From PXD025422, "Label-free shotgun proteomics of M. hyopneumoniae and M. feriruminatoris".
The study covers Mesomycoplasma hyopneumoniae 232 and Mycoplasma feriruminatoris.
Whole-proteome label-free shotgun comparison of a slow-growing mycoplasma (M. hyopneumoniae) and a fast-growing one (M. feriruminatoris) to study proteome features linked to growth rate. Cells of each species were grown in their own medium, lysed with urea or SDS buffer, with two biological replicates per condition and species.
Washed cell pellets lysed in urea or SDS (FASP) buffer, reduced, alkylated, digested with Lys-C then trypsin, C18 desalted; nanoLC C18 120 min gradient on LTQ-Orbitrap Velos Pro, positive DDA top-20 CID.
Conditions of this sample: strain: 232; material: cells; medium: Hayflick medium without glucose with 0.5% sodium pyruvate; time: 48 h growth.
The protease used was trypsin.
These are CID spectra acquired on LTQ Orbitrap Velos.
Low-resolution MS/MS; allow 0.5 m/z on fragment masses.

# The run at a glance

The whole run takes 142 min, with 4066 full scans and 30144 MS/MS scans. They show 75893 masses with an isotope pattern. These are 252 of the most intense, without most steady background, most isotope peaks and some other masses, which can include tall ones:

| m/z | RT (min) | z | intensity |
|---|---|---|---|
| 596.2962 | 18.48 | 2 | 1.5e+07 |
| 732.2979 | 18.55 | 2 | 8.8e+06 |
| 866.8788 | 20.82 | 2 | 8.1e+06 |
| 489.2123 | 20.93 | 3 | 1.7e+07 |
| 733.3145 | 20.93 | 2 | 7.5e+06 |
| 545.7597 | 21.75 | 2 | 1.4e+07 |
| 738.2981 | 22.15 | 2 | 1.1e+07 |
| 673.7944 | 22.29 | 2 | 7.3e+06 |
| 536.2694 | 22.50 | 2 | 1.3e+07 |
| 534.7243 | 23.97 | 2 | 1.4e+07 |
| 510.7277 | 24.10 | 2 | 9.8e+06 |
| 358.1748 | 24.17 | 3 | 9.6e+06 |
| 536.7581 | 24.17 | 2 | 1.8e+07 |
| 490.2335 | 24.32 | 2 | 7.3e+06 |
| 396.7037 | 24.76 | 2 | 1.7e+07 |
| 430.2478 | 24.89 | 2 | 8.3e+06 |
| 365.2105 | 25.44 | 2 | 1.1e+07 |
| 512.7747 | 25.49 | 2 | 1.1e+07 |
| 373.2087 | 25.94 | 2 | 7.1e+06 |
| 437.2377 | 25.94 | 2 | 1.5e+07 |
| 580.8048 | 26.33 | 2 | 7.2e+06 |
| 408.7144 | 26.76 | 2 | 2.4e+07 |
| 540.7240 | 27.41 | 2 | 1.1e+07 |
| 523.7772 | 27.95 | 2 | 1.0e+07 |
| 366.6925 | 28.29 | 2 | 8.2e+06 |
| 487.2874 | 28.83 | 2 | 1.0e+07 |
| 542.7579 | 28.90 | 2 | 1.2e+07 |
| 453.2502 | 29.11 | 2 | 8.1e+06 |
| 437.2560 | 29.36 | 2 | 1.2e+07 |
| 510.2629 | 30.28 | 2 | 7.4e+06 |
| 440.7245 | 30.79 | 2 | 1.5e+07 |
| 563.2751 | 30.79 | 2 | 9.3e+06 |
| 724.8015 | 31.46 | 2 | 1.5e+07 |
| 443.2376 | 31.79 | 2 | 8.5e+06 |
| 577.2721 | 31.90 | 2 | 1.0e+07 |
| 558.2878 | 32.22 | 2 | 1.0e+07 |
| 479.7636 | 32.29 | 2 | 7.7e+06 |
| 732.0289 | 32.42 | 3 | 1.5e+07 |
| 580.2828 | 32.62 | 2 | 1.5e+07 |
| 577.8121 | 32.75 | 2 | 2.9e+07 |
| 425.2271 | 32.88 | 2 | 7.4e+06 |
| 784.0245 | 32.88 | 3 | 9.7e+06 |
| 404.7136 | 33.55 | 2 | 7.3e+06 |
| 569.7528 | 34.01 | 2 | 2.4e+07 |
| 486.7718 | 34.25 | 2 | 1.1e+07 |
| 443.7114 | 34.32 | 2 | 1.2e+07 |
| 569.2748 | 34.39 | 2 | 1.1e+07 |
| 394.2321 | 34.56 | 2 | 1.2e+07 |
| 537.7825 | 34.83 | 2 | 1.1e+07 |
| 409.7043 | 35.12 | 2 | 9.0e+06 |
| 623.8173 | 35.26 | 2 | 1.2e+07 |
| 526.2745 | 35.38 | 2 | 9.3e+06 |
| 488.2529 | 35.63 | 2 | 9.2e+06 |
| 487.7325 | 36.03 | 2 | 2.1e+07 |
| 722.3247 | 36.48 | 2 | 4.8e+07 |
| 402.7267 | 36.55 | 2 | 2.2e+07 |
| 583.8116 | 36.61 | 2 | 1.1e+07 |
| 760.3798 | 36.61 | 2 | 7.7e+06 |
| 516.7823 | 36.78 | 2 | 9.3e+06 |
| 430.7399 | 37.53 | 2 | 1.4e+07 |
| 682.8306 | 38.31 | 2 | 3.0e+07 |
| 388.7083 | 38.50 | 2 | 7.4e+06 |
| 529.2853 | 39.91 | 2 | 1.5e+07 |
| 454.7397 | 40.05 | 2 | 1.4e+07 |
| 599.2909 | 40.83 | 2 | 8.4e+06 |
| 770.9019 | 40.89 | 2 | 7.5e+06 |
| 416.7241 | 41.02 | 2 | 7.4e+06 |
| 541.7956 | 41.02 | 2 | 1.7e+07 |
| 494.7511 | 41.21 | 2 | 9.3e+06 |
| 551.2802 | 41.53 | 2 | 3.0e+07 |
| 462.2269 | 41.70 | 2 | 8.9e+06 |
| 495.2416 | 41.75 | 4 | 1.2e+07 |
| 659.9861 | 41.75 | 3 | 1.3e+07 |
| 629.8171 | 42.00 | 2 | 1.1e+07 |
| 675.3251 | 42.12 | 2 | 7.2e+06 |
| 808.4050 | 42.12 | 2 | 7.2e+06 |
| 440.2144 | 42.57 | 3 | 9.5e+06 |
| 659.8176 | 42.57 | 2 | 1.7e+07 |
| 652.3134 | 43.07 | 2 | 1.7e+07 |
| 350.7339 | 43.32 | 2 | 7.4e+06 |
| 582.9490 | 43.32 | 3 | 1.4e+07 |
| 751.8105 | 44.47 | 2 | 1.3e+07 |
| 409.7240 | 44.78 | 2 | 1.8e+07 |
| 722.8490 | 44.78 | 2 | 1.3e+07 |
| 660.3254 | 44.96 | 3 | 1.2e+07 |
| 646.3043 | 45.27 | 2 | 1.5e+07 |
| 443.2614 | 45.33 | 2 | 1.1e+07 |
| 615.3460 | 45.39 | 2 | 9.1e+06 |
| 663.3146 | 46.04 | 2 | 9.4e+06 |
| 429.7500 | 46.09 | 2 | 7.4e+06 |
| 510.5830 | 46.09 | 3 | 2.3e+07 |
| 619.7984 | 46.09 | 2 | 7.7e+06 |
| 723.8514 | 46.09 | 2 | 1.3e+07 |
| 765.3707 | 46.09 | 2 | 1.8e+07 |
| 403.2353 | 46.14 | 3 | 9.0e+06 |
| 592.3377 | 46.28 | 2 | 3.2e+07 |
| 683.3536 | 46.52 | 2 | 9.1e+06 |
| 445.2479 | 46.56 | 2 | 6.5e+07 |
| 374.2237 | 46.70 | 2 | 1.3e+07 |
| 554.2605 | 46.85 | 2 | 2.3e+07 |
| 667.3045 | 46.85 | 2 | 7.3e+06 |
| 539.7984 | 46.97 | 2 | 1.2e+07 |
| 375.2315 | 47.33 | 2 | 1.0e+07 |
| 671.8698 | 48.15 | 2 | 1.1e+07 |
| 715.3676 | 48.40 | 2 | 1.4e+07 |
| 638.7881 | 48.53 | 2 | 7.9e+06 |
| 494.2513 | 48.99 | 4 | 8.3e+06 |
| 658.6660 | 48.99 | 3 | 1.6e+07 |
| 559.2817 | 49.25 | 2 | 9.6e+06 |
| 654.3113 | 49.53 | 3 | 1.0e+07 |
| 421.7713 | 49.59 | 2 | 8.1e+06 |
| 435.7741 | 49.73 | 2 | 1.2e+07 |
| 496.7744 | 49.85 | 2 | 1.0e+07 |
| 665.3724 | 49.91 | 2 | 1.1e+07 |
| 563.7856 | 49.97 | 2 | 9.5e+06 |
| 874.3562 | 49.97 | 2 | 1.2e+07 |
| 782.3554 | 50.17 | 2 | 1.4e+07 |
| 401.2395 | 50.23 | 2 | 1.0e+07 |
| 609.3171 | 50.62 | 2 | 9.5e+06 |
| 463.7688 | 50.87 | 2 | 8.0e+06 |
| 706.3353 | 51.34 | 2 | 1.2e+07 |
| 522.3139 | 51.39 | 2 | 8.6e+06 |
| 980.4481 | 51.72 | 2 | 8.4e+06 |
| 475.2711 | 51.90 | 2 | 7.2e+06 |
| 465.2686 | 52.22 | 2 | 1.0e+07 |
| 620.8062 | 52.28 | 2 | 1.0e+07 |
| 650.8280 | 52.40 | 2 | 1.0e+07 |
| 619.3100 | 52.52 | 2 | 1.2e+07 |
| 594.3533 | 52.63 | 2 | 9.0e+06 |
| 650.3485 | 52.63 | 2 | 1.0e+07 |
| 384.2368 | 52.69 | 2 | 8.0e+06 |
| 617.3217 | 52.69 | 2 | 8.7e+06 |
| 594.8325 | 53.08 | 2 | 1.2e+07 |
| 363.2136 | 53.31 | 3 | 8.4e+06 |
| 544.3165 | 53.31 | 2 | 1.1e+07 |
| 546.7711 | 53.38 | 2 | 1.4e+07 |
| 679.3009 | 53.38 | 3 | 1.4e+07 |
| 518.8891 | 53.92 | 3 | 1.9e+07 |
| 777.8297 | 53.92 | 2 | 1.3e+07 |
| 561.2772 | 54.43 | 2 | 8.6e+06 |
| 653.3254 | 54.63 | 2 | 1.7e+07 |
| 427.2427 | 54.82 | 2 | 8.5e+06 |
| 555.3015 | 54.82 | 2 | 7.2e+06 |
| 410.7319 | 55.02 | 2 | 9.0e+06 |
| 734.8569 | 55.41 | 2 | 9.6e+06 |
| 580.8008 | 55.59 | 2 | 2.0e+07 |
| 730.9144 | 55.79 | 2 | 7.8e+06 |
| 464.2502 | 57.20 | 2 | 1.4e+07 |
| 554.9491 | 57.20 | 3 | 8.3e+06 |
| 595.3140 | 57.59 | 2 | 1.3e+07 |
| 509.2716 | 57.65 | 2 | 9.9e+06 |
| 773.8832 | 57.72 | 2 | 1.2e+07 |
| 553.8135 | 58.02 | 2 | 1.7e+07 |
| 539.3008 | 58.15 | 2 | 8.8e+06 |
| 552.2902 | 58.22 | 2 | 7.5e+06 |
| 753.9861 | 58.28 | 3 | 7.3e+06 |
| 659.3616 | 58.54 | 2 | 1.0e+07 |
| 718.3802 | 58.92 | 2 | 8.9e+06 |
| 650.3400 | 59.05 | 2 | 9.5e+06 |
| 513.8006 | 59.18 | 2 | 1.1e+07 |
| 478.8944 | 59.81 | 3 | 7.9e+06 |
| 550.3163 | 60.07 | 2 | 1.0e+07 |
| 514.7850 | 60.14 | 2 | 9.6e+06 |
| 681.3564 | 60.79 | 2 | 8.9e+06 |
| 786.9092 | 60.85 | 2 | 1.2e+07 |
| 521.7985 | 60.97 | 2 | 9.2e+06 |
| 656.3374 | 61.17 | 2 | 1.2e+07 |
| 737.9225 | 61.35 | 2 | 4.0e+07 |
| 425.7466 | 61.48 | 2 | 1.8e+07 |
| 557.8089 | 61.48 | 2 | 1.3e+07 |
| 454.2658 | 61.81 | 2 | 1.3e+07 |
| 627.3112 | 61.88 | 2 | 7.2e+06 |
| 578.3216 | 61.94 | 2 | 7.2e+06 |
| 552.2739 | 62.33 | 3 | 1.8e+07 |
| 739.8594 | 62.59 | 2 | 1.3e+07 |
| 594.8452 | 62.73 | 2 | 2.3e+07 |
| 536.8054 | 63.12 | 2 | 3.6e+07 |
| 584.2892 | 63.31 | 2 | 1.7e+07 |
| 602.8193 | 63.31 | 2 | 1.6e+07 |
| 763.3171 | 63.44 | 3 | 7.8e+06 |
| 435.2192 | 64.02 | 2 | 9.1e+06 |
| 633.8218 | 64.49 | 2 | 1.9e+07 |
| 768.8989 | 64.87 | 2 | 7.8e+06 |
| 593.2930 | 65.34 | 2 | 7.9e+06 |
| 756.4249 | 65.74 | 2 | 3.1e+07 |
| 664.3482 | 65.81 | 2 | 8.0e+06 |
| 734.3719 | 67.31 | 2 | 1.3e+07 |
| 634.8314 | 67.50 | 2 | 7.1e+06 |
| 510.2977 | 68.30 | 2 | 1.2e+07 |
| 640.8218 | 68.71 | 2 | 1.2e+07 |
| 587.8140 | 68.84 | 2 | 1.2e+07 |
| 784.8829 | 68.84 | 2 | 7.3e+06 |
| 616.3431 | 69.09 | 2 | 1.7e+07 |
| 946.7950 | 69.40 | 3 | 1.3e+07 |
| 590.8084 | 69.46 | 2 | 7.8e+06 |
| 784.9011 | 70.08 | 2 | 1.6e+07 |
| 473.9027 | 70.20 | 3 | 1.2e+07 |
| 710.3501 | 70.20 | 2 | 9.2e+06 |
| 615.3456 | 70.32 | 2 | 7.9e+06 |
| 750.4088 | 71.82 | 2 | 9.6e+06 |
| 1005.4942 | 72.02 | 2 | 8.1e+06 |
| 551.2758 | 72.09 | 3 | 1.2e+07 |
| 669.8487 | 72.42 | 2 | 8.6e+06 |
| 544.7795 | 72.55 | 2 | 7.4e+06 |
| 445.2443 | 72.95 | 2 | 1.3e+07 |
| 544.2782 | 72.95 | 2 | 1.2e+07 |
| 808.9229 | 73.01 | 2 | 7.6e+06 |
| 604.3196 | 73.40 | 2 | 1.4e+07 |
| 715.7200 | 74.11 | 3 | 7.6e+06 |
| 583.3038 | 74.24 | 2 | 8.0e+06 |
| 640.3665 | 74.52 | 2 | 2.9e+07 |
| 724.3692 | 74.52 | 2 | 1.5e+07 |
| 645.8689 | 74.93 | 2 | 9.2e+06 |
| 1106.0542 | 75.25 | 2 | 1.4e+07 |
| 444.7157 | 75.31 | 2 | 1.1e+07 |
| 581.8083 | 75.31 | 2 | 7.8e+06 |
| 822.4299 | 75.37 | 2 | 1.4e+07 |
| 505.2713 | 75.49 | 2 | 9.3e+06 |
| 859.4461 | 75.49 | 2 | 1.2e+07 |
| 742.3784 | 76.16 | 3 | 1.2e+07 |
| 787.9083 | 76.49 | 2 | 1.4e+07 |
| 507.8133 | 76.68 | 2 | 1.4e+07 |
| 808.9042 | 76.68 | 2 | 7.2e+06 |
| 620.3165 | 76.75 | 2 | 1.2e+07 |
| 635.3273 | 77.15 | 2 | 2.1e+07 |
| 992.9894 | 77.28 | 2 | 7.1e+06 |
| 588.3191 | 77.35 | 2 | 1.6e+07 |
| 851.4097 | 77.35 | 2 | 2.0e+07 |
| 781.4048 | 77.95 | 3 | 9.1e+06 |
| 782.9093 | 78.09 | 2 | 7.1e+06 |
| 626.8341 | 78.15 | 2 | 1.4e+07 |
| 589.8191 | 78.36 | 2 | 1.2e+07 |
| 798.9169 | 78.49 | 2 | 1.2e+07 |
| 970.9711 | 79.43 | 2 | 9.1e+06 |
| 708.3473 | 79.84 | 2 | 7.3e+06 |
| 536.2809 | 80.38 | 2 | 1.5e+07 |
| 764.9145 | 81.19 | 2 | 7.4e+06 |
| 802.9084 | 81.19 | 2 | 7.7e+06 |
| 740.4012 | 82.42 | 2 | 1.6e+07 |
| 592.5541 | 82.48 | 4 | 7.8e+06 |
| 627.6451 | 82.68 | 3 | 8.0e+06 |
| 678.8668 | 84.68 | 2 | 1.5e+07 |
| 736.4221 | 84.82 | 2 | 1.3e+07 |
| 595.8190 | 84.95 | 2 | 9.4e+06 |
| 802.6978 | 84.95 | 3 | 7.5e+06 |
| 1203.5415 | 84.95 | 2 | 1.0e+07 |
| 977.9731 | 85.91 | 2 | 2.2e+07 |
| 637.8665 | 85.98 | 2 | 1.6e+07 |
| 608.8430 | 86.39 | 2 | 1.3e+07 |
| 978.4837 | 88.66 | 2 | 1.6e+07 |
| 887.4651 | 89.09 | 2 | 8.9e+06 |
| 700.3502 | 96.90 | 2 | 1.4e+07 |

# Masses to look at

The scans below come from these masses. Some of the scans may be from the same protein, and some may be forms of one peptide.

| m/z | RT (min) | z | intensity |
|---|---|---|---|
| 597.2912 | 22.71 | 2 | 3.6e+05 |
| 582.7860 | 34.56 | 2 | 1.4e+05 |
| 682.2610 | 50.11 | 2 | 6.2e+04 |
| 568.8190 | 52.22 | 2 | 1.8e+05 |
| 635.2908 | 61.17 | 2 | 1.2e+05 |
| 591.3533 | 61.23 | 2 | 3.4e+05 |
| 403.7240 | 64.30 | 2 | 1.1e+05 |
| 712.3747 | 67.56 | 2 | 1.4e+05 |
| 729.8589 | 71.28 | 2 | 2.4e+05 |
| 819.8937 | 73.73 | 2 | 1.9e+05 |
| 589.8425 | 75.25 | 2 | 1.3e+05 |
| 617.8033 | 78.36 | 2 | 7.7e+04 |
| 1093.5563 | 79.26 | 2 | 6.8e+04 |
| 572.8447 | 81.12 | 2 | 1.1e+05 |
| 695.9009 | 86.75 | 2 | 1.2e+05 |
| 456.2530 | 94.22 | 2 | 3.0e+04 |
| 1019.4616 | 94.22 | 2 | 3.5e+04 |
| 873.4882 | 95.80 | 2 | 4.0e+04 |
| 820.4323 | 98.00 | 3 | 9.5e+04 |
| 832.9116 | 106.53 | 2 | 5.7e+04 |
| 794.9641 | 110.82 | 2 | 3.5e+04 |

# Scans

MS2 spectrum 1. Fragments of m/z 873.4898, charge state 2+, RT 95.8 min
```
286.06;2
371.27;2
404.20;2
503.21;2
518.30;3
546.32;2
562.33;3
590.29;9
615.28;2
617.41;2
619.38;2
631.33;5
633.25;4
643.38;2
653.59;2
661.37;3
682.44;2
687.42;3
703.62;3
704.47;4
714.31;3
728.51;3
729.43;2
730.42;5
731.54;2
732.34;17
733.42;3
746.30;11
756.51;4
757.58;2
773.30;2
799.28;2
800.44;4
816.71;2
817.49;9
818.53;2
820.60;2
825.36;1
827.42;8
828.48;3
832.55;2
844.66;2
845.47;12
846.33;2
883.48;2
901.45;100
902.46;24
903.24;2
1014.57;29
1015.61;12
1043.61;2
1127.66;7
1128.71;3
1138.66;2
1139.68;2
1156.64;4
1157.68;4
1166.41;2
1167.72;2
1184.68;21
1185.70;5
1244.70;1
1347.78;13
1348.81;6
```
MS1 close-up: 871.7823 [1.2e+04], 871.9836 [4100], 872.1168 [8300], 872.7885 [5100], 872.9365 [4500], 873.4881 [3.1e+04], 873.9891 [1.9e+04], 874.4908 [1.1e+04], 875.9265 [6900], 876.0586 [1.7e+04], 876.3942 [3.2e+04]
Ranked matches:
  VDAIYGLLPTISVEQK (almost certain, 99%)
Source protein: UvrABC system protein A (uvrA, Q601B4, Mesomycoplasma hyopneumoniae)
Explained peaks: {"901.45": "y_8", "1014.57": "y_9", "902.46": "y_8 isotope", "1184.68": "y_11", "732.34": "b_7", "1347.78": "y_12", "1015.61": "y_9 isotope", "845.47": "b_8", "590.29": "y_5", "817.49": "a_8", "827.42": "b_8-H2O", "1127.66": "y_10", "1348.81": "y_12 isotope", "1185.70": "y_11 isotope", "704.47": "a_7", "1156.64": "b_11", "562.33": "b_5", "714.31": "b_7-H2O", "733.42": "b_7 isotope", "619.38": "b_6", "503.21": "y_4", "1138.66": "b_11-H2O", "1043.61": "b_10", "1139.68": "b_11-H2O isotope", "404.20": "y_3", "846.33": "b_8 isotope"}

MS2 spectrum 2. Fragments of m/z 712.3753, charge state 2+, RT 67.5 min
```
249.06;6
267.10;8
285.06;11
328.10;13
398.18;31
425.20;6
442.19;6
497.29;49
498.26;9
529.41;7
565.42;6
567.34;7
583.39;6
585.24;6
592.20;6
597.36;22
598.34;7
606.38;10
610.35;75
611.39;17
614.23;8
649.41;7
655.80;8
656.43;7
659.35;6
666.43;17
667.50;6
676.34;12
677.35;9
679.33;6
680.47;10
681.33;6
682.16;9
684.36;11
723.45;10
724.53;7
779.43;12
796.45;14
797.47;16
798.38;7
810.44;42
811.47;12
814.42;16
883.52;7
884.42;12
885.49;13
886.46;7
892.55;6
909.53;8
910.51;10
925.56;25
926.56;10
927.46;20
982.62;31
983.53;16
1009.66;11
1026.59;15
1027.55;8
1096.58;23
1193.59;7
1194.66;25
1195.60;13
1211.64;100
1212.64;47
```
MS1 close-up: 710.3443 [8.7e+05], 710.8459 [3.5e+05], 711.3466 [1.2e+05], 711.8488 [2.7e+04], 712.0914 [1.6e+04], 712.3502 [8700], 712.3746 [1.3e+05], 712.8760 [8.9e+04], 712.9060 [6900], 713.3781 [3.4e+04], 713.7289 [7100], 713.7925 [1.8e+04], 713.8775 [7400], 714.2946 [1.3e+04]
Ranked matches:
  IVDNGDSIIVIEH (almost certain, 99%)
Source protein: UvrABC system protein A (uvrA, Q601B4, Mesomycoplasma hyopneumoniae)
Explained peaks: {"1211.64": "y_11", "610.35": "y_5", "497.29": "y_4", "1212.64": "y_11 isotope", "810.44": "y_7", "398.18": "y_3", "982.62": "y_9", "1194.66": "y_11-NH3", "925.56": "y_8", "1096.58": "y_10", "597.36": "b_6-NH3 or y_11-H2O++", "927.46": "b_9", "611.39": "y_5 isotope", "983.53": "y_9 isotope", "814.42": "b_8", "797.47": "b_8-NH3", "1026.59": "b_10", "796.45": "b_8-H2O", "1195.60": "y_11-NH3 isotope", "328.10": "b_3", "811.47": "y_7 isotope", "285.06": "y_2", "684.36": "b_7-NH3", "910.51": "b_9-NH3", "606.38": "y_11++", "926.56": "y_8 isotope", "723.45": "y_6", "498.26": "y_4 isotope", "614.23": "b_6", "267.10": "y_2-H2O", "1027.55": "b_10 isotope", "909.53": "b_9-H2O", "655.80": "y_12++", "1193.59": "y_11-H2O", "798.38": "b_8-NH3 isotope", "425.20": "b_4-NH3", "442.19": "b_4"}

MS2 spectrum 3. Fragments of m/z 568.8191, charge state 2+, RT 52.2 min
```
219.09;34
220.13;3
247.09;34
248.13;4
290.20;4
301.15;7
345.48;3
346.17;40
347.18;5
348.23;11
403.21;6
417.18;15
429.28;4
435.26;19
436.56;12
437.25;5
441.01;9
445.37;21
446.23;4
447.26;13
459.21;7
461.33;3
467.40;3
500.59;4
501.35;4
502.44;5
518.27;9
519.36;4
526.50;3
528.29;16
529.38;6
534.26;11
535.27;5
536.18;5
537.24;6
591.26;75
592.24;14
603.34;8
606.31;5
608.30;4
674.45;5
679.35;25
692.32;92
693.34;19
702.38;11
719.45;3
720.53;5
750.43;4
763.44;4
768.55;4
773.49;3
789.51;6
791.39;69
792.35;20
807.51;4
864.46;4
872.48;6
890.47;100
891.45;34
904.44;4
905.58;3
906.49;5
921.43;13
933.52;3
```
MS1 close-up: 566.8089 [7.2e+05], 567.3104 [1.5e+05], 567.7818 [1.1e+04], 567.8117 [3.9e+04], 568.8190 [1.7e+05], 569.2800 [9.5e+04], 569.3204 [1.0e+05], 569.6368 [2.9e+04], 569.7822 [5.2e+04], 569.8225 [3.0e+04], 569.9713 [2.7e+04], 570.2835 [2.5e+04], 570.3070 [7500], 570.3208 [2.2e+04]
Ranked matches:
  FVVVTGVSGSGK (almost certain, 99%)
Source protein: UvrABC system protein A (uvrA, Q601B4, Mesomycoplasma hyopneumoniae)
Explained peaks: {"890.47": "y_10", "692.32": "y_8", "591.26": "y_7", "791.39": "y_9", "346.17": "b_3", "891.45": "y_10 isotope", "219.09": "a_2", "247.09": "b_2", "445.37": "b_4", "792.35": "y_9 isotope", "435.26": "y_5", "693.34": "y_8 isotope", "528.29": "b_5-H2O", "417.18": "y_5-H2O or a_4", "592.24": "y_7 isotope", "702.38": "b_7", "534.26": "y_6", "348.23": "y_4", "518.27": "a_5", "603.34": "b_6", "872.48": "y_10-H2O", "789.51": "b_8", "529.38": "b_5-H2O isotope", "535.27": "y_6 isotope", "446.23": "b_4 isotope", "933.52": "b_10"}

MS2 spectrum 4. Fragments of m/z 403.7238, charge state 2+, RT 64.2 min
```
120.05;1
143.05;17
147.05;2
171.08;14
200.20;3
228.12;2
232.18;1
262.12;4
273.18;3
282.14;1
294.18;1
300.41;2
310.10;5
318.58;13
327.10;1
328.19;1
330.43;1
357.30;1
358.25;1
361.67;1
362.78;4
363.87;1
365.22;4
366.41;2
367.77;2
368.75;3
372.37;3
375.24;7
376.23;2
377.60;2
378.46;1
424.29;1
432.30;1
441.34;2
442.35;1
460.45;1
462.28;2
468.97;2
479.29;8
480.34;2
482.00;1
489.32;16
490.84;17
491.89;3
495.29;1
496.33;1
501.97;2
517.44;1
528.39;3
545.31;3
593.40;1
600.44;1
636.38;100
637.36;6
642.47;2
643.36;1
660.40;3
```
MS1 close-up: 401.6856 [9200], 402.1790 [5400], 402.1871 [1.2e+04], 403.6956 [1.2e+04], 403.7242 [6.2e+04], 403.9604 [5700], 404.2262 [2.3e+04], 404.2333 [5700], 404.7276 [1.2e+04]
Ranked matches:
  GLFNIDK (almost certain, 99%)
Source protein: UvrABC system protein A (uvrA, Q601B4, Mesomycoplasma hyopneumoniae)
Explained peaks: {"636.38": "y_5", "143.05": "a_2", "489.32": "y_4", "171.08": "b_2", "318.58": "y_5++", "375.24": "y_3", "637.36": "y_5 isotope", "262.12": "y_2", "660.40": "b_6", "545.31": "b_5", "528.39": "b_5-NH3", "147.05": "y_1", "376.23": "y_3 isotope"}

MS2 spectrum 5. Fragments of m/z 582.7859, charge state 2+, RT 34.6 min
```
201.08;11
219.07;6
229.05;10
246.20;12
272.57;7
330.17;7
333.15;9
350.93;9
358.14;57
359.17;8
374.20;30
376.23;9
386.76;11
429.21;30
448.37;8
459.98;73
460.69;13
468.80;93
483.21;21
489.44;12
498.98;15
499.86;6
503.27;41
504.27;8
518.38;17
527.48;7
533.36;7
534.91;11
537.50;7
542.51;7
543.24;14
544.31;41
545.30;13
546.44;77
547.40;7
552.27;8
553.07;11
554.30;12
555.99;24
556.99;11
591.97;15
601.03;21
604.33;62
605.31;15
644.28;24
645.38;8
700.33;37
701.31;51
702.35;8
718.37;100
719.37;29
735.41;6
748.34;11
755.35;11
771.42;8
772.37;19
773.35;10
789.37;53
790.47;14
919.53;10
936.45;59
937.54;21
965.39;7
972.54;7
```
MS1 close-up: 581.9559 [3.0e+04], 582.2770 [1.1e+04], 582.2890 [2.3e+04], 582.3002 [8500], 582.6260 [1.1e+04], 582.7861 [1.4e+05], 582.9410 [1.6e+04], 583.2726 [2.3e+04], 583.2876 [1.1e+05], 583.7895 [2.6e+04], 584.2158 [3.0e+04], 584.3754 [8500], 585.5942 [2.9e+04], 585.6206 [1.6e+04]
Ranked matches:
  EVFANTEQAR (almost certain, 99%)
Source protein: UvrABC system protein A (uvrA, Q601B4, Mesomycoplasma hyopneumoniae)
Explained peaks: {"718.37": "y_6", "468.80": "y_8++", "604.33": "y_5", "936.45": "y_8", "358.14": "b_3-H2O", "789.37": "y_7", "701.31": "y_6-NH3", "503.27": "y_4", "429.21": "b_4-H2O", "374.20": "y_3", "719.37": "y_6 isotope", "644.28": "b_6-H2O", "937.54": "y_8 isotope", "772.37": "y_7-NH3", "518.38": "y_9++", "605.31": "y_5 isotope", "543.24": "b_5-H2O", "790.47": "y_7 isotope", "246.20": "y_2", "201.08": "a_2", "919.53": "b_8 or y_8-NH3", "229.05": "b_2", "376.23": "b_3", "771.42": "y_7-H2O", "702.35": "y_6-NH3 isotope", "504.27": "y_4 isotope", "972.54": "b_9-H2O", "533.36": "a_5"}

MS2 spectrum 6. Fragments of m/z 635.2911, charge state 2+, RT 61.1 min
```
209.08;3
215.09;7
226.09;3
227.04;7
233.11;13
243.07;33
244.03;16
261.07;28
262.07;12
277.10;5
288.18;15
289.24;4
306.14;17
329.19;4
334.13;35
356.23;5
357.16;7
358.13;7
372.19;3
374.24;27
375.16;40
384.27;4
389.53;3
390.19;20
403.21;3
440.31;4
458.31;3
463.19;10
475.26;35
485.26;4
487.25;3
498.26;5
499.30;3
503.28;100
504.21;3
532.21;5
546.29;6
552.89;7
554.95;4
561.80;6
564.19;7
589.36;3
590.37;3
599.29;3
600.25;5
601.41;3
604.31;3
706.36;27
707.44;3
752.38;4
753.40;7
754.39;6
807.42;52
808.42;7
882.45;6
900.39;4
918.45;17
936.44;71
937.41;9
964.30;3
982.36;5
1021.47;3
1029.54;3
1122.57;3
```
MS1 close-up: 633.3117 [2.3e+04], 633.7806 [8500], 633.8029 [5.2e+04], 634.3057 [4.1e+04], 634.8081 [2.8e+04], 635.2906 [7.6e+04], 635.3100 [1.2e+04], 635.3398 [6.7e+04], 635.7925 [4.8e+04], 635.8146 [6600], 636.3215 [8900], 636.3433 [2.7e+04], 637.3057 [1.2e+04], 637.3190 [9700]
Ranked matches:
  FWETSSEDLR (almost certain, 99%)
Source protein: UvrABC system protein A (uvrA, Q601B4, Mesomycoplasma hyopneumoniae)
Explained peaks: {"936.44": "y_8", "807.42": "y_7", "334.13": "b_2", "706.36": "y_6", "918.45": "y_8-H2O", "306.14": "a_2", "288.18": "y_2", "463.19": "b_3", "937.41": "y_8 isotope", "564.19": "b_4", "808.42": "y_7 isotope", "546.29": "b_4-H2O", "561.80": "y_9++", "532.21": "y_4", "982.36": "b_8", "964.30": "b_8-H2O", "403.21": "y_3", "1122.57": "y_9", "707.44": "y_6 isotope"}

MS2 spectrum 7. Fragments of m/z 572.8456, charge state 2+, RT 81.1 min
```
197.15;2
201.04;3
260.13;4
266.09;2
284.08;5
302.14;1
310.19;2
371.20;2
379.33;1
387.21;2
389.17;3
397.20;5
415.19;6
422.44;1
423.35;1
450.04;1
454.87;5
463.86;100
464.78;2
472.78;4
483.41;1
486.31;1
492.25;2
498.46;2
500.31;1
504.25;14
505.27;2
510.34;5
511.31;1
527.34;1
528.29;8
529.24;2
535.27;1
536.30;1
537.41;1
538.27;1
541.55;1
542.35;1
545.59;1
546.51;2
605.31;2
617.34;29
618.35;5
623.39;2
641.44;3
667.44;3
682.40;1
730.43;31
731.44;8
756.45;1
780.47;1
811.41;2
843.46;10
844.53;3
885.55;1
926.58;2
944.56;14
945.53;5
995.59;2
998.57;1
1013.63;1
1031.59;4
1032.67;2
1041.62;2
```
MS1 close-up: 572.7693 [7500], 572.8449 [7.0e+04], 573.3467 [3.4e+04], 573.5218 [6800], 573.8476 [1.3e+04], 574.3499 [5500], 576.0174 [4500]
Ranked matches:
  ISTLILDEIK (almost certain, 99%)
Source protein: UvrABC system protein A (uvrA, Q601B4, Mesomycoplasma hyopneumoniae)
Explained peaks: {"463.86": "y_8-H2O++", "730.43": "y_6", "617.34": "y_5", "504.25": "y_4", "944.56": "y_8", "843.46": "y_7", "528.29": "b_5", "731.44": "y_6 isotope", "415.19": "b_4", "618.35": "y_5 isotope", "397.20": "b_4-H2O", "284.08": "b_3-H2O", "510.34": "b_5-H2O", "945.53": "y_8 isotope", "1031.59": "y_9", "472.78": "y_8++", "260.13": "y_2", "641.44": "b_6", "201.04": "b_2", "844.53": "y_7 isotope", "389.17": "y_3", "505.27": "y_4 isotope", "387.21": "a_4", "529.24": "b_5 isotope", "1032.67": "y_9 isotope", "511.31": "b_5-H2O isotope"}

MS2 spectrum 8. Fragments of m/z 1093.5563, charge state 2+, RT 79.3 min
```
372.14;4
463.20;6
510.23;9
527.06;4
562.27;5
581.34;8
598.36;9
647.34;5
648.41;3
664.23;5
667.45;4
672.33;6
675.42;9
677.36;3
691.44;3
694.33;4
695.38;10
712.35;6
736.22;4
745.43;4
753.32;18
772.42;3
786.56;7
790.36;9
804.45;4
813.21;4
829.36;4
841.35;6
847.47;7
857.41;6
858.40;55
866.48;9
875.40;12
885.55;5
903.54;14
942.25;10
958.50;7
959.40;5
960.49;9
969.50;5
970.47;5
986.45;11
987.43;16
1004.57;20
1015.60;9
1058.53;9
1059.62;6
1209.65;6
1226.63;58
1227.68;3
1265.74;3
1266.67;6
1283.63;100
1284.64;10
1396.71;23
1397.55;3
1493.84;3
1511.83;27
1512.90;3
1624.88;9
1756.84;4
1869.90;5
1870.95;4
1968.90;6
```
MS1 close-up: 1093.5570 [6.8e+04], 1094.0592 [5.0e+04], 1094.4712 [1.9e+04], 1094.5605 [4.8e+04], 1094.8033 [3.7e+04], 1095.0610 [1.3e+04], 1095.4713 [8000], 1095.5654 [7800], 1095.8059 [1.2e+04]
Ranked matches:
  VADYIIDLGPNGGDNGGQIVAK (almost certain, 99%)
Source protein: UvrABC system protein A (uvrA, Q601B4, Mesomycoplasma hyopneumoniae)
Explained peaks: {"1283.63": "y_14", "1226.63": "y_13", "1511.83": "y_16", "1396.71": "y_15", "903.54": "b_8", "875.40": "a_8", "942.25": "y_19-H2O++", "1284.64": "y_14 isotope", "1015.60": "y_11", "790.36": "b_7", "598.36": "y_6-NH3", "1624.88": "y_17", "960.49": "b_9", "675.42": "b_6", "958.50": "y_10", "786.56": "y_8", "1266.67": "y_14-NH3", "672.33": "y_7", "1968.90": "b_20", "1209.65": "y_13-NH3", "885.55": "b_8-H2O", "1869.90": "b_19", "562.27": "b_5", "647.34": "a_6", "959.40": "y_10 isotope", "1870.95": "b_19 isotope", "1756.84": "b_18", "1227.68": "y_13 isotope", "1512.90": "y_16 isotope", "1493.84": "y_16-H2O", "772.42": "b_7-H2O", "1397.55": "y_15 isotope", "1265.74": "y_14-H2O"}

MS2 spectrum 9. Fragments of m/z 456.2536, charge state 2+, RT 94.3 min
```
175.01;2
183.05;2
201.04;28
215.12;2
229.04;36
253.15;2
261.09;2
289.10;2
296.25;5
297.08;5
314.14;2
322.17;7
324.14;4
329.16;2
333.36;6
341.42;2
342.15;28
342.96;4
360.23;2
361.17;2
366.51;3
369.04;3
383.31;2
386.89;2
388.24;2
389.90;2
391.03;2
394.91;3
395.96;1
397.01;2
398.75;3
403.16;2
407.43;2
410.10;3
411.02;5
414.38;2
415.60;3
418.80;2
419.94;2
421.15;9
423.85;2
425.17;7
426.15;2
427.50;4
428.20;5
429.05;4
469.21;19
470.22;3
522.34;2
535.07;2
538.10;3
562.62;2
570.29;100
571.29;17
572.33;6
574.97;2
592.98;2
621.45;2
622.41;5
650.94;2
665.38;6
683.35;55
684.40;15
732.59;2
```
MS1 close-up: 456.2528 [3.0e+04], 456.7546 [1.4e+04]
Ranked matches:
  DLITFFR (almost certain, 99%)
Source protein: UvrABC system protein A (uvrA, Q601B4, Mesomycoplasma hyopneumoniae)
Explained peaks: {"570.29": "y_4", "683.35": "y_5", "229.04": "b_2", "342.15": "b_3", "201.04": "a_2", "469.21": "y_3", "571.29": "y_4 isotope", "684.40": "y_5 isotope", "425.17": "b_4-H2O", "322.17": "y_2", "665.38": "y_5-H2O", "324.14": "b_3-H2O", "470.22": "y_3 isotope", "426.15": "b_4-H2O isotope"}

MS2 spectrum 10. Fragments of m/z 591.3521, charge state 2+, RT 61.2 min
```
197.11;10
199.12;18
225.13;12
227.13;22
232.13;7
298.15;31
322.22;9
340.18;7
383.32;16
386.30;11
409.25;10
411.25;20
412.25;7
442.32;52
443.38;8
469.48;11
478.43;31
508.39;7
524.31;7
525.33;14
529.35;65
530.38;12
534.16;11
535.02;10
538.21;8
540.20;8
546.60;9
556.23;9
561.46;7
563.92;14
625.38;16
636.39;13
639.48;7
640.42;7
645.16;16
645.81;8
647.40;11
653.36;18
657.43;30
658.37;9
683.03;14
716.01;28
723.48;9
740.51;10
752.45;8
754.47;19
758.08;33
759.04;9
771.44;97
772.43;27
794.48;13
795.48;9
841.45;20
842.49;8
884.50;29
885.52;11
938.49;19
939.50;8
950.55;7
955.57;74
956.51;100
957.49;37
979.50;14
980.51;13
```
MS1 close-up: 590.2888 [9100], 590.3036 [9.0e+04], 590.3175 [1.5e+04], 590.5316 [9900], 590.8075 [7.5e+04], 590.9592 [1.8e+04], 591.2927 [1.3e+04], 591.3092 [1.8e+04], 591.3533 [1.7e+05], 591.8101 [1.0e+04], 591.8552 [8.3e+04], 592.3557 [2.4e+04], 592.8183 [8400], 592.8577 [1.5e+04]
Ranked matches:
  LIAINQSPIGR (almost certain, 99%)
Source protein: UvrABC system protein A (uvrA, Q601B4, Mesomycoplasma hyopneumoniae)
Explained peaks: {"771.44": "y_7", "955.57": "y_9", "529.35": "y_5", "442.32": "y_4", "298.15": "b_3", "478.43": "y_9++", "657.43": "y_6", "884.50": "y_8", "772.43": "y_7 isotope", "227.13": "b_2", "411.25": "b_4", "938.49": "y_9-NH3", "199.12": "a_2", "653.36": "b_6", "383.32": "a_4", "625.38": "a_6", "525.33": "b_5", "636.39": "b_6-NH3", "530.38": "y_5 isotope", "885.52": "y_8 isotope", "386.30": "y_7++", "740.51": "b_7", "723.48": "b_7-NH3", "658.37": "y_6 isotope", "443.38": "y_4 isotope", "939.50": "y_9-NH3 isotope", "508.39": "b_5-NH3", "640.42": "y_6-NH3", "950.55": "b_9", "232.13": "y_2", "639.48": "y_6-H2O", "412.25": "b_4 isotope"}

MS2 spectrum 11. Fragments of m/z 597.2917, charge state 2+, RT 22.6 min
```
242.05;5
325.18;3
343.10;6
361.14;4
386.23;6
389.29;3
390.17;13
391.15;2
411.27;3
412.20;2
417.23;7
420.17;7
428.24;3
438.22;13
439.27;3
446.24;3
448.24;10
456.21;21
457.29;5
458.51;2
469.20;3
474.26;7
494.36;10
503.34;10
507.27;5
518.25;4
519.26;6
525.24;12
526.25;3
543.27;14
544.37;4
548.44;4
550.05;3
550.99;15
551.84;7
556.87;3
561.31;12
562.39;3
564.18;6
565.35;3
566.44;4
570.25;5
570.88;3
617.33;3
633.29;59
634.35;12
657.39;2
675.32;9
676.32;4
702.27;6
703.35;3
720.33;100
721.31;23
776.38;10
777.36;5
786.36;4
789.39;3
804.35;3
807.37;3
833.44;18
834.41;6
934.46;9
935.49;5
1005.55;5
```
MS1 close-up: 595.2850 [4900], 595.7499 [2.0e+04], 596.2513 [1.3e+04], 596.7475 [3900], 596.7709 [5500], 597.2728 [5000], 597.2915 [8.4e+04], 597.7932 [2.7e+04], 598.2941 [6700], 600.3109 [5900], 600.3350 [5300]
Ranked matches:
  STATLSGGESQR (almost certain, 99%)
Source protein: UvrABC system protein A (uvrA, Q601B4, Mesomycoplasma hyopneumoniae)
Explained peaks: {"720.33": "y_7", "633.29": "y_6", "721.31": "y_7 isotope", "456.21": "b_5-H2O", "833.44": "y_8", "543.27": "b_6-H2O", "390.17": "y_3", "634.35": "y_6 isotope", "561.31": "b_6", "503.34": "y_10++", "494.36": "y_10-H2O++", "776.38": "a_9", "675.32": "b_8", "934.46": "y_9", "474.26": "b_5", "417.23": "y_8++", "519.26": "y_4", "834.41": "y_8 isotope", "343.10": "b_4-H2O", "702.27": "y_7-H2O", "242.05": "b_3-H2O", "1005.55": "y_10", "457.29": "b_5-H2O isotope", "935.49": "y_9 isotope", "361.14": "b_4", "786.36": "b_9-H2O", "676.32": "b_8 isotope", "544.37": "b_6-H2O isotope", "562.39": "b_6 isotope", "446.24": "a_5", "804.35": "b_9", "657.39": "b_8-H2O", "391.15": "y_3 isotope"}

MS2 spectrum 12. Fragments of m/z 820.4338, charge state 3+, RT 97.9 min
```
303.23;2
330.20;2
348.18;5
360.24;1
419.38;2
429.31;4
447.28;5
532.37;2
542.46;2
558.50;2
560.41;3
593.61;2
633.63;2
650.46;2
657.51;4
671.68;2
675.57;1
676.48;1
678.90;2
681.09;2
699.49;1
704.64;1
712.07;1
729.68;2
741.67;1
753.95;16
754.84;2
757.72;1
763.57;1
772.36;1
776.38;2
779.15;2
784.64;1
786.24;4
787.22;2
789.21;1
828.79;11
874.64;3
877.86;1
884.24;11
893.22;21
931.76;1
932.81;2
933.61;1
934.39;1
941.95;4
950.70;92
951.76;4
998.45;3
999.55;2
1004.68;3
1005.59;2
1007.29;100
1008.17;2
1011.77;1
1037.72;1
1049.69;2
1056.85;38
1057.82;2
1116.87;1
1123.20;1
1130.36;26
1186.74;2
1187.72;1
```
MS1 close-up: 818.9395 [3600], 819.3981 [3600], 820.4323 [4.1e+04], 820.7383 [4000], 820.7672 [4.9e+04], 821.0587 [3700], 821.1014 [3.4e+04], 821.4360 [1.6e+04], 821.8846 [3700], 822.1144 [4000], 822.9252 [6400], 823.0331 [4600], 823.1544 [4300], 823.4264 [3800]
Ranked matches:
  SLFVLDEPTTGLHNYDVANLIK (almost certain, 99%)
Source protein: UvrABC system protein A (uvrA, Q601B4, Mesomycoplasma hyopneumoniae)
Explained peaks: {"1007.29": "y_18++", "950.70": "y_17++", "1056.85": "y_19++", "1130.36": "y_20++", "893.22": "y_16++ or b_16-H2O++", "753.95": "b_14-H2O++ or y_20+++", "884.24": "y_16-H2O++", "828.79": "y_15++", "447.28": "b_4", "348.18": "b_3", "429.31": "b_4-H2O", "657.51": "y_6", "560.41": "b_5", "678.90": "y_12++", "542.46": "b_5-H2O", "1049.69": "y_9"}

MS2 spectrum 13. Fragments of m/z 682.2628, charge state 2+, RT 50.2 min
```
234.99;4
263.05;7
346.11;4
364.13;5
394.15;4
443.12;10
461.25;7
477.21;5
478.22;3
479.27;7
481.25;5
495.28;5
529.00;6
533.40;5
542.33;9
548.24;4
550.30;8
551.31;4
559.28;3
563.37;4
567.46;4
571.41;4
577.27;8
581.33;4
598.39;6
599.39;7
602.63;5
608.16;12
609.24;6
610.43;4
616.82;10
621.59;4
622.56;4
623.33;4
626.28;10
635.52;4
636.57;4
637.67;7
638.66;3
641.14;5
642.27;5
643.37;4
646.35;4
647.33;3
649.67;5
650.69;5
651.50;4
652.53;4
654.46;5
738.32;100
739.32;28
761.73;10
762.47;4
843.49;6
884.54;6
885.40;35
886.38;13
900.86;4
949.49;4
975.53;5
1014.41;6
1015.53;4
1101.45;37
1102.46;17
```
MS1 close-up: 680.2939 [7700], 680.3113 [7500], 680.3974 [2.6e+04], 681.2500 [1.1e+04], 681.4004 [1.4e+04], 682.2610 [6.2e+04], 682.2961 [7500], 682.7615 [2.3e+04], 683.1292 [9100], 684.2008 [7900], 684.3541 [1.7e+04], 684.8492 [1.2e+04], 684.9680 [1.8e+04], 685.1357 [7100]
Ranked matches:
  MMSEFPC[Carbamidomethyl]SSC[Carbamidomethyl]K (almost certain, 99%)
Source protein: UvrABC system protein A (uvrA, Q601B4, Mesomycoplasma hyopneumoniae)
Explained peaks: {"738.32": "y_6", "1101.45": "y_9", "885.40": "y_7", "739.32": "y_6 isotope", "1102.46": "y_9 isotope", "886.38": "y_7 isotope", "608.16": "b_5-H2O", "616.82": "y_10++", "443.12": "y_7++", "626.28": "b_5", "542.33": "y_9-H2O++", "263.05": "b_2", "461.25": "b_4-H2O", "479.27": "b_4", "609.24": "b_5-H2O isotope", "1014.41": "y_8", "481.25": "y_4", "394.15": "y_3", "1015.53": "y_8 isotope", "623.33": "y_5-H2O"}

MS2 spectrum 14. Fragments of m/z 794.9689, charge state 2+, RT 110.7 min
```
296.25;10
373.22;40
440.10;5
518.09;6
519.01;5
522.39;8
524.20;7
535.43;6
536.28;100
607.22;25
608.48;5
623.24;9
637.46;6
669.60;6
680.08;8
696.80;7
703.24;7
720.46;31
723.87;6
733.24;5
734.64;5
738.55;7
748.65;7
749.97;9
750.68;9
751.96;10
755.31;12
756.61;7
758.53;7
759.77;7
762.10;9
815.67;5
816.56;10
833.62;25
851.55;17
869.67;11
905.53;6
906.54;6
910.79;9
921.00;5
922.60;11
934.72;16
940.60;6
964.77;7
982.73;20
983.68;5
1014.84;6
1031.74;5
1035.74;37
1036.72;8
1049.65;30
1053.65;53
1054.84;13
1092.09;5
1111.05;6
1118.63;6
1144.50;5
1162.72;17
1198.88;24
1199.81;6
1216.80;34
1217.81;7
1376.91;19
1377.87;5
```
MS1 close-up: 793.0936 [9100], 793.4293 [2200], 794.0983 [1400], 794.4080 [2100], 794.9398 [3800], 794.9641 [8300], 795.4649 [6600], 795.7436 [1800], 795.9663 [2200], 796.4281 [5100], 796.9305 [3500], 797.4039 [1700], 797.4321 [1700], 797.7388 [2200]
Ranked matches:
  IVTILDTILAYPEK (highly likely, 90%)
Source protein: UvrABC system protein A (uvrA, Q601B4, Mesomycoplasma hyopneumoniae)
Explained peaks: {"536.28": "y_4", "1053.65": "b_10", "373.22": "y_3", "1035.74": "b_10-H2O", "1216.80": "b_11", "720.46": "y_6", "1049.65": "y_9", "607.22": "y_5", "833.62": "y_7", "1198.88": "b_11-H2O", "982.73": "b_9", "1376.91": "y_12", "851.55": "b_8-H2O", "1162.72": "y_10", "934.72": "y_8", "1054.84": "b_10 isotope", "869.67": "b_8", "296.25": "b_3-H2O", "816.56": "y_7-NH3", "680.08": "y_12-H2O++", "1036.72": "b_10-H2O isotope", "522.39": "b_5-H2O", "964.77": "b_9-H2O", "756.61": "b_7", "1217.81": "b_11 isotope", "637.46": "b_6-H2O", "1199.81": "b_11-H2O isotope", "1031.74": "y_9-H2O", "1377.87": "y_12 isotope", "815.67": "y_7-H2O", "983.68": "b_9 isotope"}

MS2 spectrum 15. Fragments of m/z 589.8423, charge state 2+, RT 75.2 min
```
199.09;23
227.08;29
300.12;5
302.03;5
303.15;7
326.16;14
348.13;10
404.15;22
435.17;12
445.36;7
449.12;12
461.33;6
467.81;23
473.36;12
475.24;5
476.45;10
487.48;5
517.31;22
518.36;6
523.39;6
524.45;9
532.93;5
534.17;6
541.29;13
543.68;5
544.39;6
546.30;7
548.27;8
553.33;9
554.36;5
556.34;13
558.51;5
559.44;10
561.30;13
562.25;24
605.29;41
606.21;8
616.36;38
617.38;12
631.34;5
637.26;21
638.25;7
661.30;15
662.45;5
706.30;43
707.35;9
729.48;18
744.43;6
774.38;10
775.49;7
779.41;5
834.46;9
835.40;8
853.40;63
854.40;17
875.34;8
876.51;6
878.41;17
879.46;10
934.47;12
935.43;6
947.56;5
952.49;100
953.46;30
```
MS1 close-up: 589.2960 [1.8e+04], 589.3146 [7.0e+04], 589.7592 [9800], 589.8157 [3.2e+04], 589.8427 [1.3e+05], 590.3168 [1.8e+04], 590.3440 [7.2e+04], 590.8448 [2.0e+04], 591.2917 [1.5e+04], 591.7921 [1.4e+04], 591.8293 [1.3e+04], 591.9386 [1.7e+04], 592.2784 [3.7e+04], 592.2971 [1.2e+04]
Ranked matches:
  LIVFTGLSGSGK (almost certain, 99%)
Source protein: UvrABC system protein A (uvrA, Q601B4, Mesomycoplasma hyopneumoniae)
Explained peaks: {"952.49": "y_10", "853.40": "y_9", "706.30": "y_8", "605.29": "y_7", "953.46": "y_10 isotope", "227.08": "b_2", "199.09": "a_2", "854.40": "y_9 isotope", "326.16": "b_3", "556.34": "b_5-H2O", "473.36": "b_4", "934.47": "y_10-H2O", "435.17": "y_5", "348.13": "y_4", "707.35": "y_8 isotope", "524.45": "y_11-H2O++", "548.27": "y_6", "606.21": "y_7 isotope", "546.30": "a_5", "303.15": "y_7++", "445.36": "a_4", "744.43": "b_7", "631.34": "b_6", "947.56": "a_10"}

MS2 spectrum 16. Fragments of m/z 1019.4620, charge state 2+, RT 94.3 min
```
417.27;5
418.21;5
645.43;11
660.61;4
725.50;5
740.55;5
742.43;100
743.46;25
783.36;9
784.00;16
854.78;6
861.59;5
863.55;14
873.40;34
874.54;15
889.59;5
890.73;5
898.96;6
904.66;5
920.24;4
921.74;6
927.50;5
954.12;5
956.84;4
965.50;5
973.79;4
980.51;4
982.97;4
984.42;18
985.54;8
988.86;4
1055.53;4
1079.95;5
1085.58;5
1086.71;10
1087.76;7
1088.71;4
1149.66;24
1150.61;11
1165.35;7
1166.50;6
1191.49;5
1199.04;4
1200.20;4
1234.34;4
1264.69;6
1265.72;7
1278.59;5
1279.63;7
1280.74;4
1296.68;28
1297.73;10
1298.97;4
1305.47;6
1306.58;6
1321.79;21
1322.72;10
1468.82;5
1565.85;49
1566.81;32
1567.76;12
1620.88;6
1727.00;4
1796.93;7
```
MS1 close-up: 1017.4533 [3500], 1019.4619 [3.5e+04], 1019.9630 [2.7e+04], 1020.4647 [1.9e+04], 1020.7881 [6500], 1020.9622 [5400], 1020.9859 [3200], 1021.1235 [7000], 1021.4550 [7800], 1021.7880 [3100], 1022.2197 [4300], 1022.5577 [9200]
Ranked matches:
  LQAC[Carbamidomethyl]PFGDFEMPNLENR (almost certain, 99%)
Source protein: UvrABC system protein A (uvrA, Q601B4, Mesomycoplasma hyopneumoniae)
Explained peaks: {"742.43": "y_6", "1565.85": "y_13", "873.40": "y_7", "1566.81": "y_13 isotope", "1296.68": "b_11", "743.46": "y_6 isotope", "1149.66": "y_9", "1321.79": "y_11", "874.54": "y_7 isotope", "863.55": "y_14++", "1150.61": "y_9 isotope", "645.43": "y_5", "1297.73": "b_11 isotope", "1322.72": "y_11 isotope", "783.36": "y_13++", "1796.93": "y_15", "1279.63": "b_11-NH3", "1620.88": "b_14", "898.96": "y_15++", "1264.69": "y_10", "1468.82": "y_12", "725.50": "y_6-NH3", "889.59": "b_8", "1278.59": "b_11-H2O", "861.59": "a_8", "1280.74": "b_11-NH3 isotope"}

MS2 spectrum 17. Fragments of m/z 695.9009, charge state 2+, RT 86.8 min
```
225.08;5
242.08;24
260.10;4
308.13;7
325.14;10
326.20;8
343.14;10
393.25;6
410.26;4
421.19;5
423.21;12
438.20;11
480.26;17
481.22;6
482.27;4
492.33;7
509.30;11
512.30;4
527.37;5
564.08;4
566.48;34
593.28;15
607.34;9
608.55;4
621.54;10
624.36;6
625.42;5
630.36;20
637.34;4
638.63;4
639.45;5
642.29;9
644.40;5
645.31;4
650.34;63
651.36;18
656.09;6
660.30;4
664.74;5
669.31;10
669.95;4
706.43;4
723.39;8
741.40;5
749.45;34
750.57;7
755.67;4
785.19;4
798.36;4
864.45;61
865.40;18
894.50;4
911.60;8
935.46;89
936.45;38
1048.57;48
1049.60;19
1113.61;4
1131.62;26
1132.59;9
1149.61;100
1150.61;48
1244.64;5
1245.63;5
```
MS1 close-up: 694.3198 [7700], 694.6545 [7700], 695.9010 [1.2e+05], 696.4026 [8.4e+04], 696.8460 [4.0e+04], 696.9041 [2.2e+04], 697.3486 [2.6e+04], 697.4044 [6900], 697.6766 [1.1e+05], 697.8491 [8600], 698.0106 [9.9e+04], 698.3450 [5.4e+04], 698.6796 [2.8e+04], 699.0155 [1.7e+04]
Ranked matches:
  LQTLADVGLGYIK (almost certain, 99%)
Source protein: UvrABC system protein A (uvrA, Q601B4, Mesomycoplasma hyopneumoniae)
Explained peaks: {"1149.61": "y_11", "935.46": "y_9", "650.34": "y_6", "864.45": "y_8", "1150.61": "y_11 isotope", "1048.57": "y_10", "936.45": "y_9 isotope", "566.48": "y_11-H2O++", "749.45": "y_7", "1131.62": "b_11 or y_11-H2O", "242.08": "b_2", "630.36": "y_12-H2O++", "1049.60": "y_10 isotope", "865.40": "y_8 isotope", "651.36": "y_6 isotope", "480.26": "y_4", "593.28": "y_5", "423.21": "y_3", "438.20": "b_4-H2O", "509.30": "b_5-H2O", "343.14": "b_3", "325.14": "b_3-H2O", "642.29": "b_6", "911.60": "b_9", "723.39": "b_7-H2O", "750.57": "y_7 isotope", "624.36": "b_6-H2O", "481.22": "y_4 isotope", "1244.64": "b_12", "1245.63": "b_12 isotope", "639.45": "y_12++", "741.40": "b_7", "527.37": "b_5", "225.08": "b_2-NH3", "798.36": "b_8", "260.10": "y_2", "1113.61": "b_11-H2O", "894.50": "b_9-NH3"}

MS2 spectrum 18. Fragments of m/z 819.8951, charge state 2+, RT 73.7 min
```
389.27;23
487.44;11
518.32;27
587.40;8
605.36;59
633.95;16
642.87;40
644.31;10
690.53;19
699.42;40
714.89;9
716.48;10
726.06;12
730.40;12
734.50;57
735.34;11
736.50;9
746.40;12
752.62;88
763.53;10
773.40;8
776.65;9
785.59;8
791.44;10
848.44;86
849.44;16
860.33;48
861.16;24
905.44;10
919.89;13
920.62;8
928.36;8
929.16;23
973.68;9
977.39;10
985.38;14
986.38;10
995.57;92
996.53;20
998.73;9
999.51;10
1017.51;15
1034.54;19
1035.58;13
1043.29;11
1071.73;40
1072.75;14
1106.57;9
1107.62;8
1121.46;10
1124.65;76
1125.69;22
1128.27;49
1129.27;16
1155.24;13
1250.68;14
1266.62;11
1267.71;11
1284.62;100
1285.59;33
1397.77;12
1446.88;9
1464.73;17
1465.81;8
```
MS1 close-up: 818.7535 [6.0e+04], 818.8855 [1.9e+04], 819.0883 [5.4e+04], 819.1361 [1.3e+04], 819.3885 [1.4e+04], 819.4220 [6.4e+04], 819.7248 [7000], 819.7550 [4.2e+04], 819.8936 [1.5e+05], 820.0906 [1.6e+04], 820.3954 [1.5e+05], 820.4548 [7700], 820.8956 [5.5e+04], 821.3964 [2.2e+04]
Ranked matches:
  GIALC[Carbamidomethyl]EFNESETIR (almost certain, 99%)
Source protein: UvrABC system protein A (uvrA, Q601B4, Mesomycoplasma hyopneumoniae)
Explained peaks: {"1284.62": "y_10", "995.57": "y_8", "848.44": "y_7", "1124.65": "y_9", "605.36": "y_5", "734.50": "y_6", "699.42": "y_11++", "642.87": "y_10++", "1285.59": "y_10 isotope", "518.32": "y_4", "389.27": "y_3", "1125.69": "y_9 isotope", "996.53": "y_8 isotope", "1034.54": "b_9", "1464.73": "b_13", "849.44": "y_7 isotope", "1017.51": "b_9-NH3", "1250.68": "b_11", "1035.58": "b_9 isotope", "1397.77": "y_11", "1266.62": "y_10-H2O", "1267.71": "y_10-H2O isotope", "735.34": "y_6 isotope", "1121.46": "b_10", "791.44": "b_7", "905.44": "b_8", "644.31": "b_6", "1106.57": "y_9-H2O", "587.40": "y_5-H2O", "1465.81": "b_13 isotope", "773.40": "b_7-H2O"}

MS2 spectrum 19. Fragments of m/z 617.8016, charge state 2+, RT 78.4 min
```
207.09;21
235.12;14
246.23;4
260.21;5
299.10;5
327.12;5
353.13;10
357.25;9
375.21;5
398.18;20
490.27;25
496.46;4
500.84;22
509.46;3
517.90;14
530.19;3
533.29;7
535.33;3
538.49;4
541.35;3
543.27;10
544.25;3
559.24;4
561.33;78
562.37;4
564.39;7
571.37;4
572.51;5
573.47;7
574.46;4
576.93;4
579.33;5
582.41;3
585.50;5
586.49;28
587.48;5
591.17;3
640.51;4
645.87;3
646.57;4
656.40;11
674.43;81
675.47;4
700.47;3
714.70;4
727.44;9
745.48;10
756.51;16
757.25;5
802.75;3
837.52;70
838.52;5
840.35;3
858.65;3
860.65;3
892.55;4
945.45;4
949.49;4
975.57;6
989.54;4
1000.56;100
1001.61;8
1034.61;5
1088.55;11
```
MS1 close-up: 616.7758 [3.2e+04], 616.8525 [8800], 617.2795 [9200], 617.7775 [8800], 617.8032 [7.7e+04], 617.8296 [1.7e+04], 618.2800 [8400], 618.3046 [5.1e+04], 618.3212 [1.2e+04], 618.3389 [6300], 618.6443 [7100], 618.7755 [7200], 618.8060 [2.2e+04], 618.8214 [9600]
Ranked matches:
  SFYYLADDIK (almost certain, 99%)
Source protein: UvrABC system protein A (uvrA, Q601B4, Mesomycoplasma hyopneumoniae)
Explained peaks: {"1000.56": "y_8", "674.43": "y_6", "561.33": "y_5 or b_4", "837.52": "y_7", "490.27": "y_4", "500.84": "y_8++", "207.09": "a_2", "398.18": "b_3", "235.12": "b_2", "1088.55": "b_9", "656.40": "b_5-H2O or y_6-H2O", "543.27": "b_4-H2O", "745.48": "b_6", "727.44": "b_6-H2O", "357.25": "y_3-H2O", "1001.61": "y_8 isotope", "533.29": "a_4", "975.57": "b_8", "838.52": "y_7 isotope", "375.21": "y_3", "260.21": "y_2", "675.47": "y_6 isotope", "544.25": "b_4-H2O isotope"}

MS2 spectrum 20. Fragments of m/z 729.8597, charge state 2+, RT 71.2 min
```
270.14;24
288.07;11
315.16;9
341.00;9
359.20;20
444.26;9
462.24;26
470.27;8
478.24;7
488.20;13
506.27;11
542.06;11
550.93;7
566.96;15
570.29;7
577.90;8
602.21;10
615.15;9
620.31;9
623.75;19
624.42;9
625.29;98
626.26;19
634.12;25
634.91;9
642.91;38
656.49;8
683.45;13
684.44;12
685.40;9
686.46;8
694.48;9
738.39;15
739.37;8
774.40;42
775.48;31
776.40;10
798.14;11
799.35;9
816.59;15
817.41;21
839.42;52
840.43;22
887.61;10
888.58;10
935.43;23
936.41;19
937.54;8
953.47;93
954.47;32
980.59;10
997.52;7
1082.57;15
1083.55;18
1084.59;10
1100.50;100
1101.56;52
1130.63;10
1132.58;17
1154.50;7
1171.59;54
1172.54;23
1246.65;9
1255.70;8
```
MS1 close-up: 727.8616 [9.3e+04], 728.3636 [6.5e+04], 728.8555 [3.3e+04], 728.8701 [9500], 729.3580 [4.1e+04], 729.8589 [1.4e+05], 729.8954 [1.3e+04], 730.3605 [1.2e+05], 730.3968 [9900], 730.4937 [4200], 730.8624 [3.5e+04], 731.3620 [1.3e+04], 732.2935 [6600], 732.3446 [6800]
Ranked matches:
  SSLAFNTIYEEGK (almost certain, 99%)
Source protein: UvrABC system protein A (uvrA, Q601B4, Mesomycoplasma hyopneumoniae)
Explained peaks: {"1100.50": "y_9", "625.29": "y_5", "953.47": "y_8", "1171.59": "y_10", "839.42": "y_7", "1101.56": "y_9 isotope", "642.91": "y_11++", "954.47": "y_8 isotope", "462.24": "y_4", "270.14": "b_3-H2O", "935.43": "y_8-H2O", "1172.54": "y_10 isotope", "840.43": "y_7 isotope", "817.41": "b_8-NH3", "359.20": "b_4", "626.26": "y_5 isotope", "1083.55": "y_9-NH3", "738.39": "y_6", "1082.57": "y_9-H2O", "488.20": "b_5-H2O", "288.07": "b_3", "506.27": "b_5", "1084.59": "y_9-NH3 isotope", "602.21": "b_6-H2O", "444.26": "y_4-H2O", "620.31": "b_6", "315.16": "y_3-H2O", "1255.70": "b_11", "739.37": "y_6 isotope", "1154.50": "y_10-NH3", "997.52": "b_9", "478.24": "a_5", "550.93": "y_9++"}

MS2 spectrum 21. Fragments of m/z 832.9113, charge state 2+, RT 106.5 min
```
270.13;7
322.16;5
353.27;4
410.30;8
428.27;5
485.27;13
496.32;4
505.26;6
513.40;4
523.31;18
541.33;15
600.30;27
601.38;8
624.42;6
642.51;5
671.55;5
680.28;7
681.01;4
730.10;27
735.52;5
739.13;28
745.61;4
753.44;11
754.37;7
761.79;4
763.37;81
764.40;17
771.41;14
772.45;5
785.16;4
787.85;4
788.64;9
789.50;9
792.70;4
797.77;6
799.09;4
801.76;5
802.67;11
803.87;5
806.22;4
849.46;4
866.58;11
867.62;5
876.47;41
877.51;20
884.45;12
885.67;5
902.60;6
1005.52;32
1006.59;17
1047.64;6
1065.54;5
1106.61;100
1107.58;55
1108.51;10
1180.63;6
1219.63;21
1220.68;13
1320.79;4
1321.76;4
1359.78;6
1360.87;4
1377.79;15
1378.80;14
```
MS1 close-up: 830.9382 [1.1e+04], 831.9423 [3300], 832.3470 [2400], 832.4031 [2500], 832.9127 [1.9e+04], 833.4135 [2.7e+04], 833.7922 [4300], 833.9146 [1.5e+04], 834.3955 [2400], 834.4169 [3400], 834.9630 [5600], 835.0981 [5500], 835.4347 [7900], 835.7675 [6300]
Ranked matches:
  STVGTITEIYDYFR (almost certain, 99%)
Source protein: UvrABC system protein A (uvrA, Q601B4, Mesomycoplasma hyopneumoniae)
Explained peaks: {"1106.61": "y_8", "763.37": "y_5", "1107.58": "y_8 isotope", "876.47": "y_6", "1005.52": "y_7", "739.13": "y_12++", "600.30": "y_4", "730.10": "y_12-H2O++", "1219.63": "y_9", "877.51": "y_6 isotope", "1006.59": "y_7 isotope", "764.40": "y_5 isotope", "541.33": "b_6-H2O", "1377.79": "y_11", "771.41": "b_8-H2O", "1378.80": "y_11 isotope", "1220.68": "y_9 isotope", "485.27": "y_3", "884.45": "b_9-H2O", "601.38": "y_4 isotope", "270.13": "b_3-H2O", "1359.78": "y_11-H2O", "1180.63": "b_11", "902.60": "b_9", "1047.64": "b_10-H2O", "428.27": "b_5-H2O", "322.16": "y_2", "642.51": "b_7-H2O", "1065.54": "b_10", "1320.79": "y_10", "1321.76": "y_10 isotope", "1360.87": "y_11-H2O isotope"}

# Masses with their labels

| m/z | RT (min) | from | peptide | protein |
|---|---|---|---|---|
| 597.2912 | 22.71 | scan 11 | STATLSGGESQR | uvrA |
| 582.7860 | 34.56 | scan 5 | EVFANTEQAR | uvrA |
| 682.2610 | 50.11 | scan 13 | MMSEFPC[Carbamidomethyl]SSC[Carbamidomethyl]K | uvrA |
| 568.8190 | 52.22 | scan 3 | FVVVTGVSGSGK | uvrA |
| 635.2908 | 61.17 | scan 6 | FWETSSEDLR | uvrA |
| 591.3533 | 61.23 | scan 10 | LIAINQSPIGR | uvrA |
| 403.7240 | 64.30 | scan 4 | GLFNIDK | uvrA |
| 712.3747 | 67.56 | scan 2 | IVDNGDSIIVIEH | uvrA |
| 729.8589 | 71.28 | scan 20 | SSLAFNTIYEEGK | uvrA |
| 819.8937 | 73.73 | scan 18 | GIALC[Carbamidomethyl]EFNESETIR | uvrA |
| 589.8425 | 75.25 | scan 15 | LIVFTGLSGSGK | uvrA |
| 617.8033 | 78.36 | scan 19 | SFYYLADDIK | uvrA |
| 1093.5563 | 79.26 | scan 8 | VADYIIDLGPNGGDNGGQIVAK | uvrA |
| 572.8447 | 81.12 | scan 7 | ISTLILDEIK | uvrA |
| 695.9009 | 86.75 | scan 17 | LQTLADVGLGYIK | uvrA |
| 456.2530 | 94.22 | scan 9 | DLITFFR | uvrA |
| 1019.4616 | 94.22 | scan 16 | LQAC[Carbamidomethyl]PFGDFEMPNLENR | uvrA |
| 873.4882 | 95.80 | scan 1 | VDAIYGLLPTISVEQK | uvrA |
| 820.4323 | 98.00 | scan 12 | SLFVLDEPTTGLHNYDVANLIK | uvrA |
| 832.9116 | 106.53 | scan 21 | STVGTITEIYDYFR | uvrA |
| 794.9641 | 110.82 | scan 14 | IVTILDTILAYPEK | uvrA |

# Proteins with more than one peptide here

- Scans 1, 2, 3, 4, 5, 6, 7, 8, 9, 10, 11, 12, 13, 14, 15, 16, 17, 18, 19, 20 and 21: 21 peptides of UvrABC system protein A (uvrA, Q601B4, Mesomycoplasma hyopneumoniae). These scans cover residues 33-57, 80-95, 103-116, 139-152, 189-198, 237-250, 254-270, 391-400, 406-416, 444-450, 461-470, 489-500, 640-651, 682-699, 717-726, 814-826, 856-877, 882-894 and 901-922 of its 947 residues.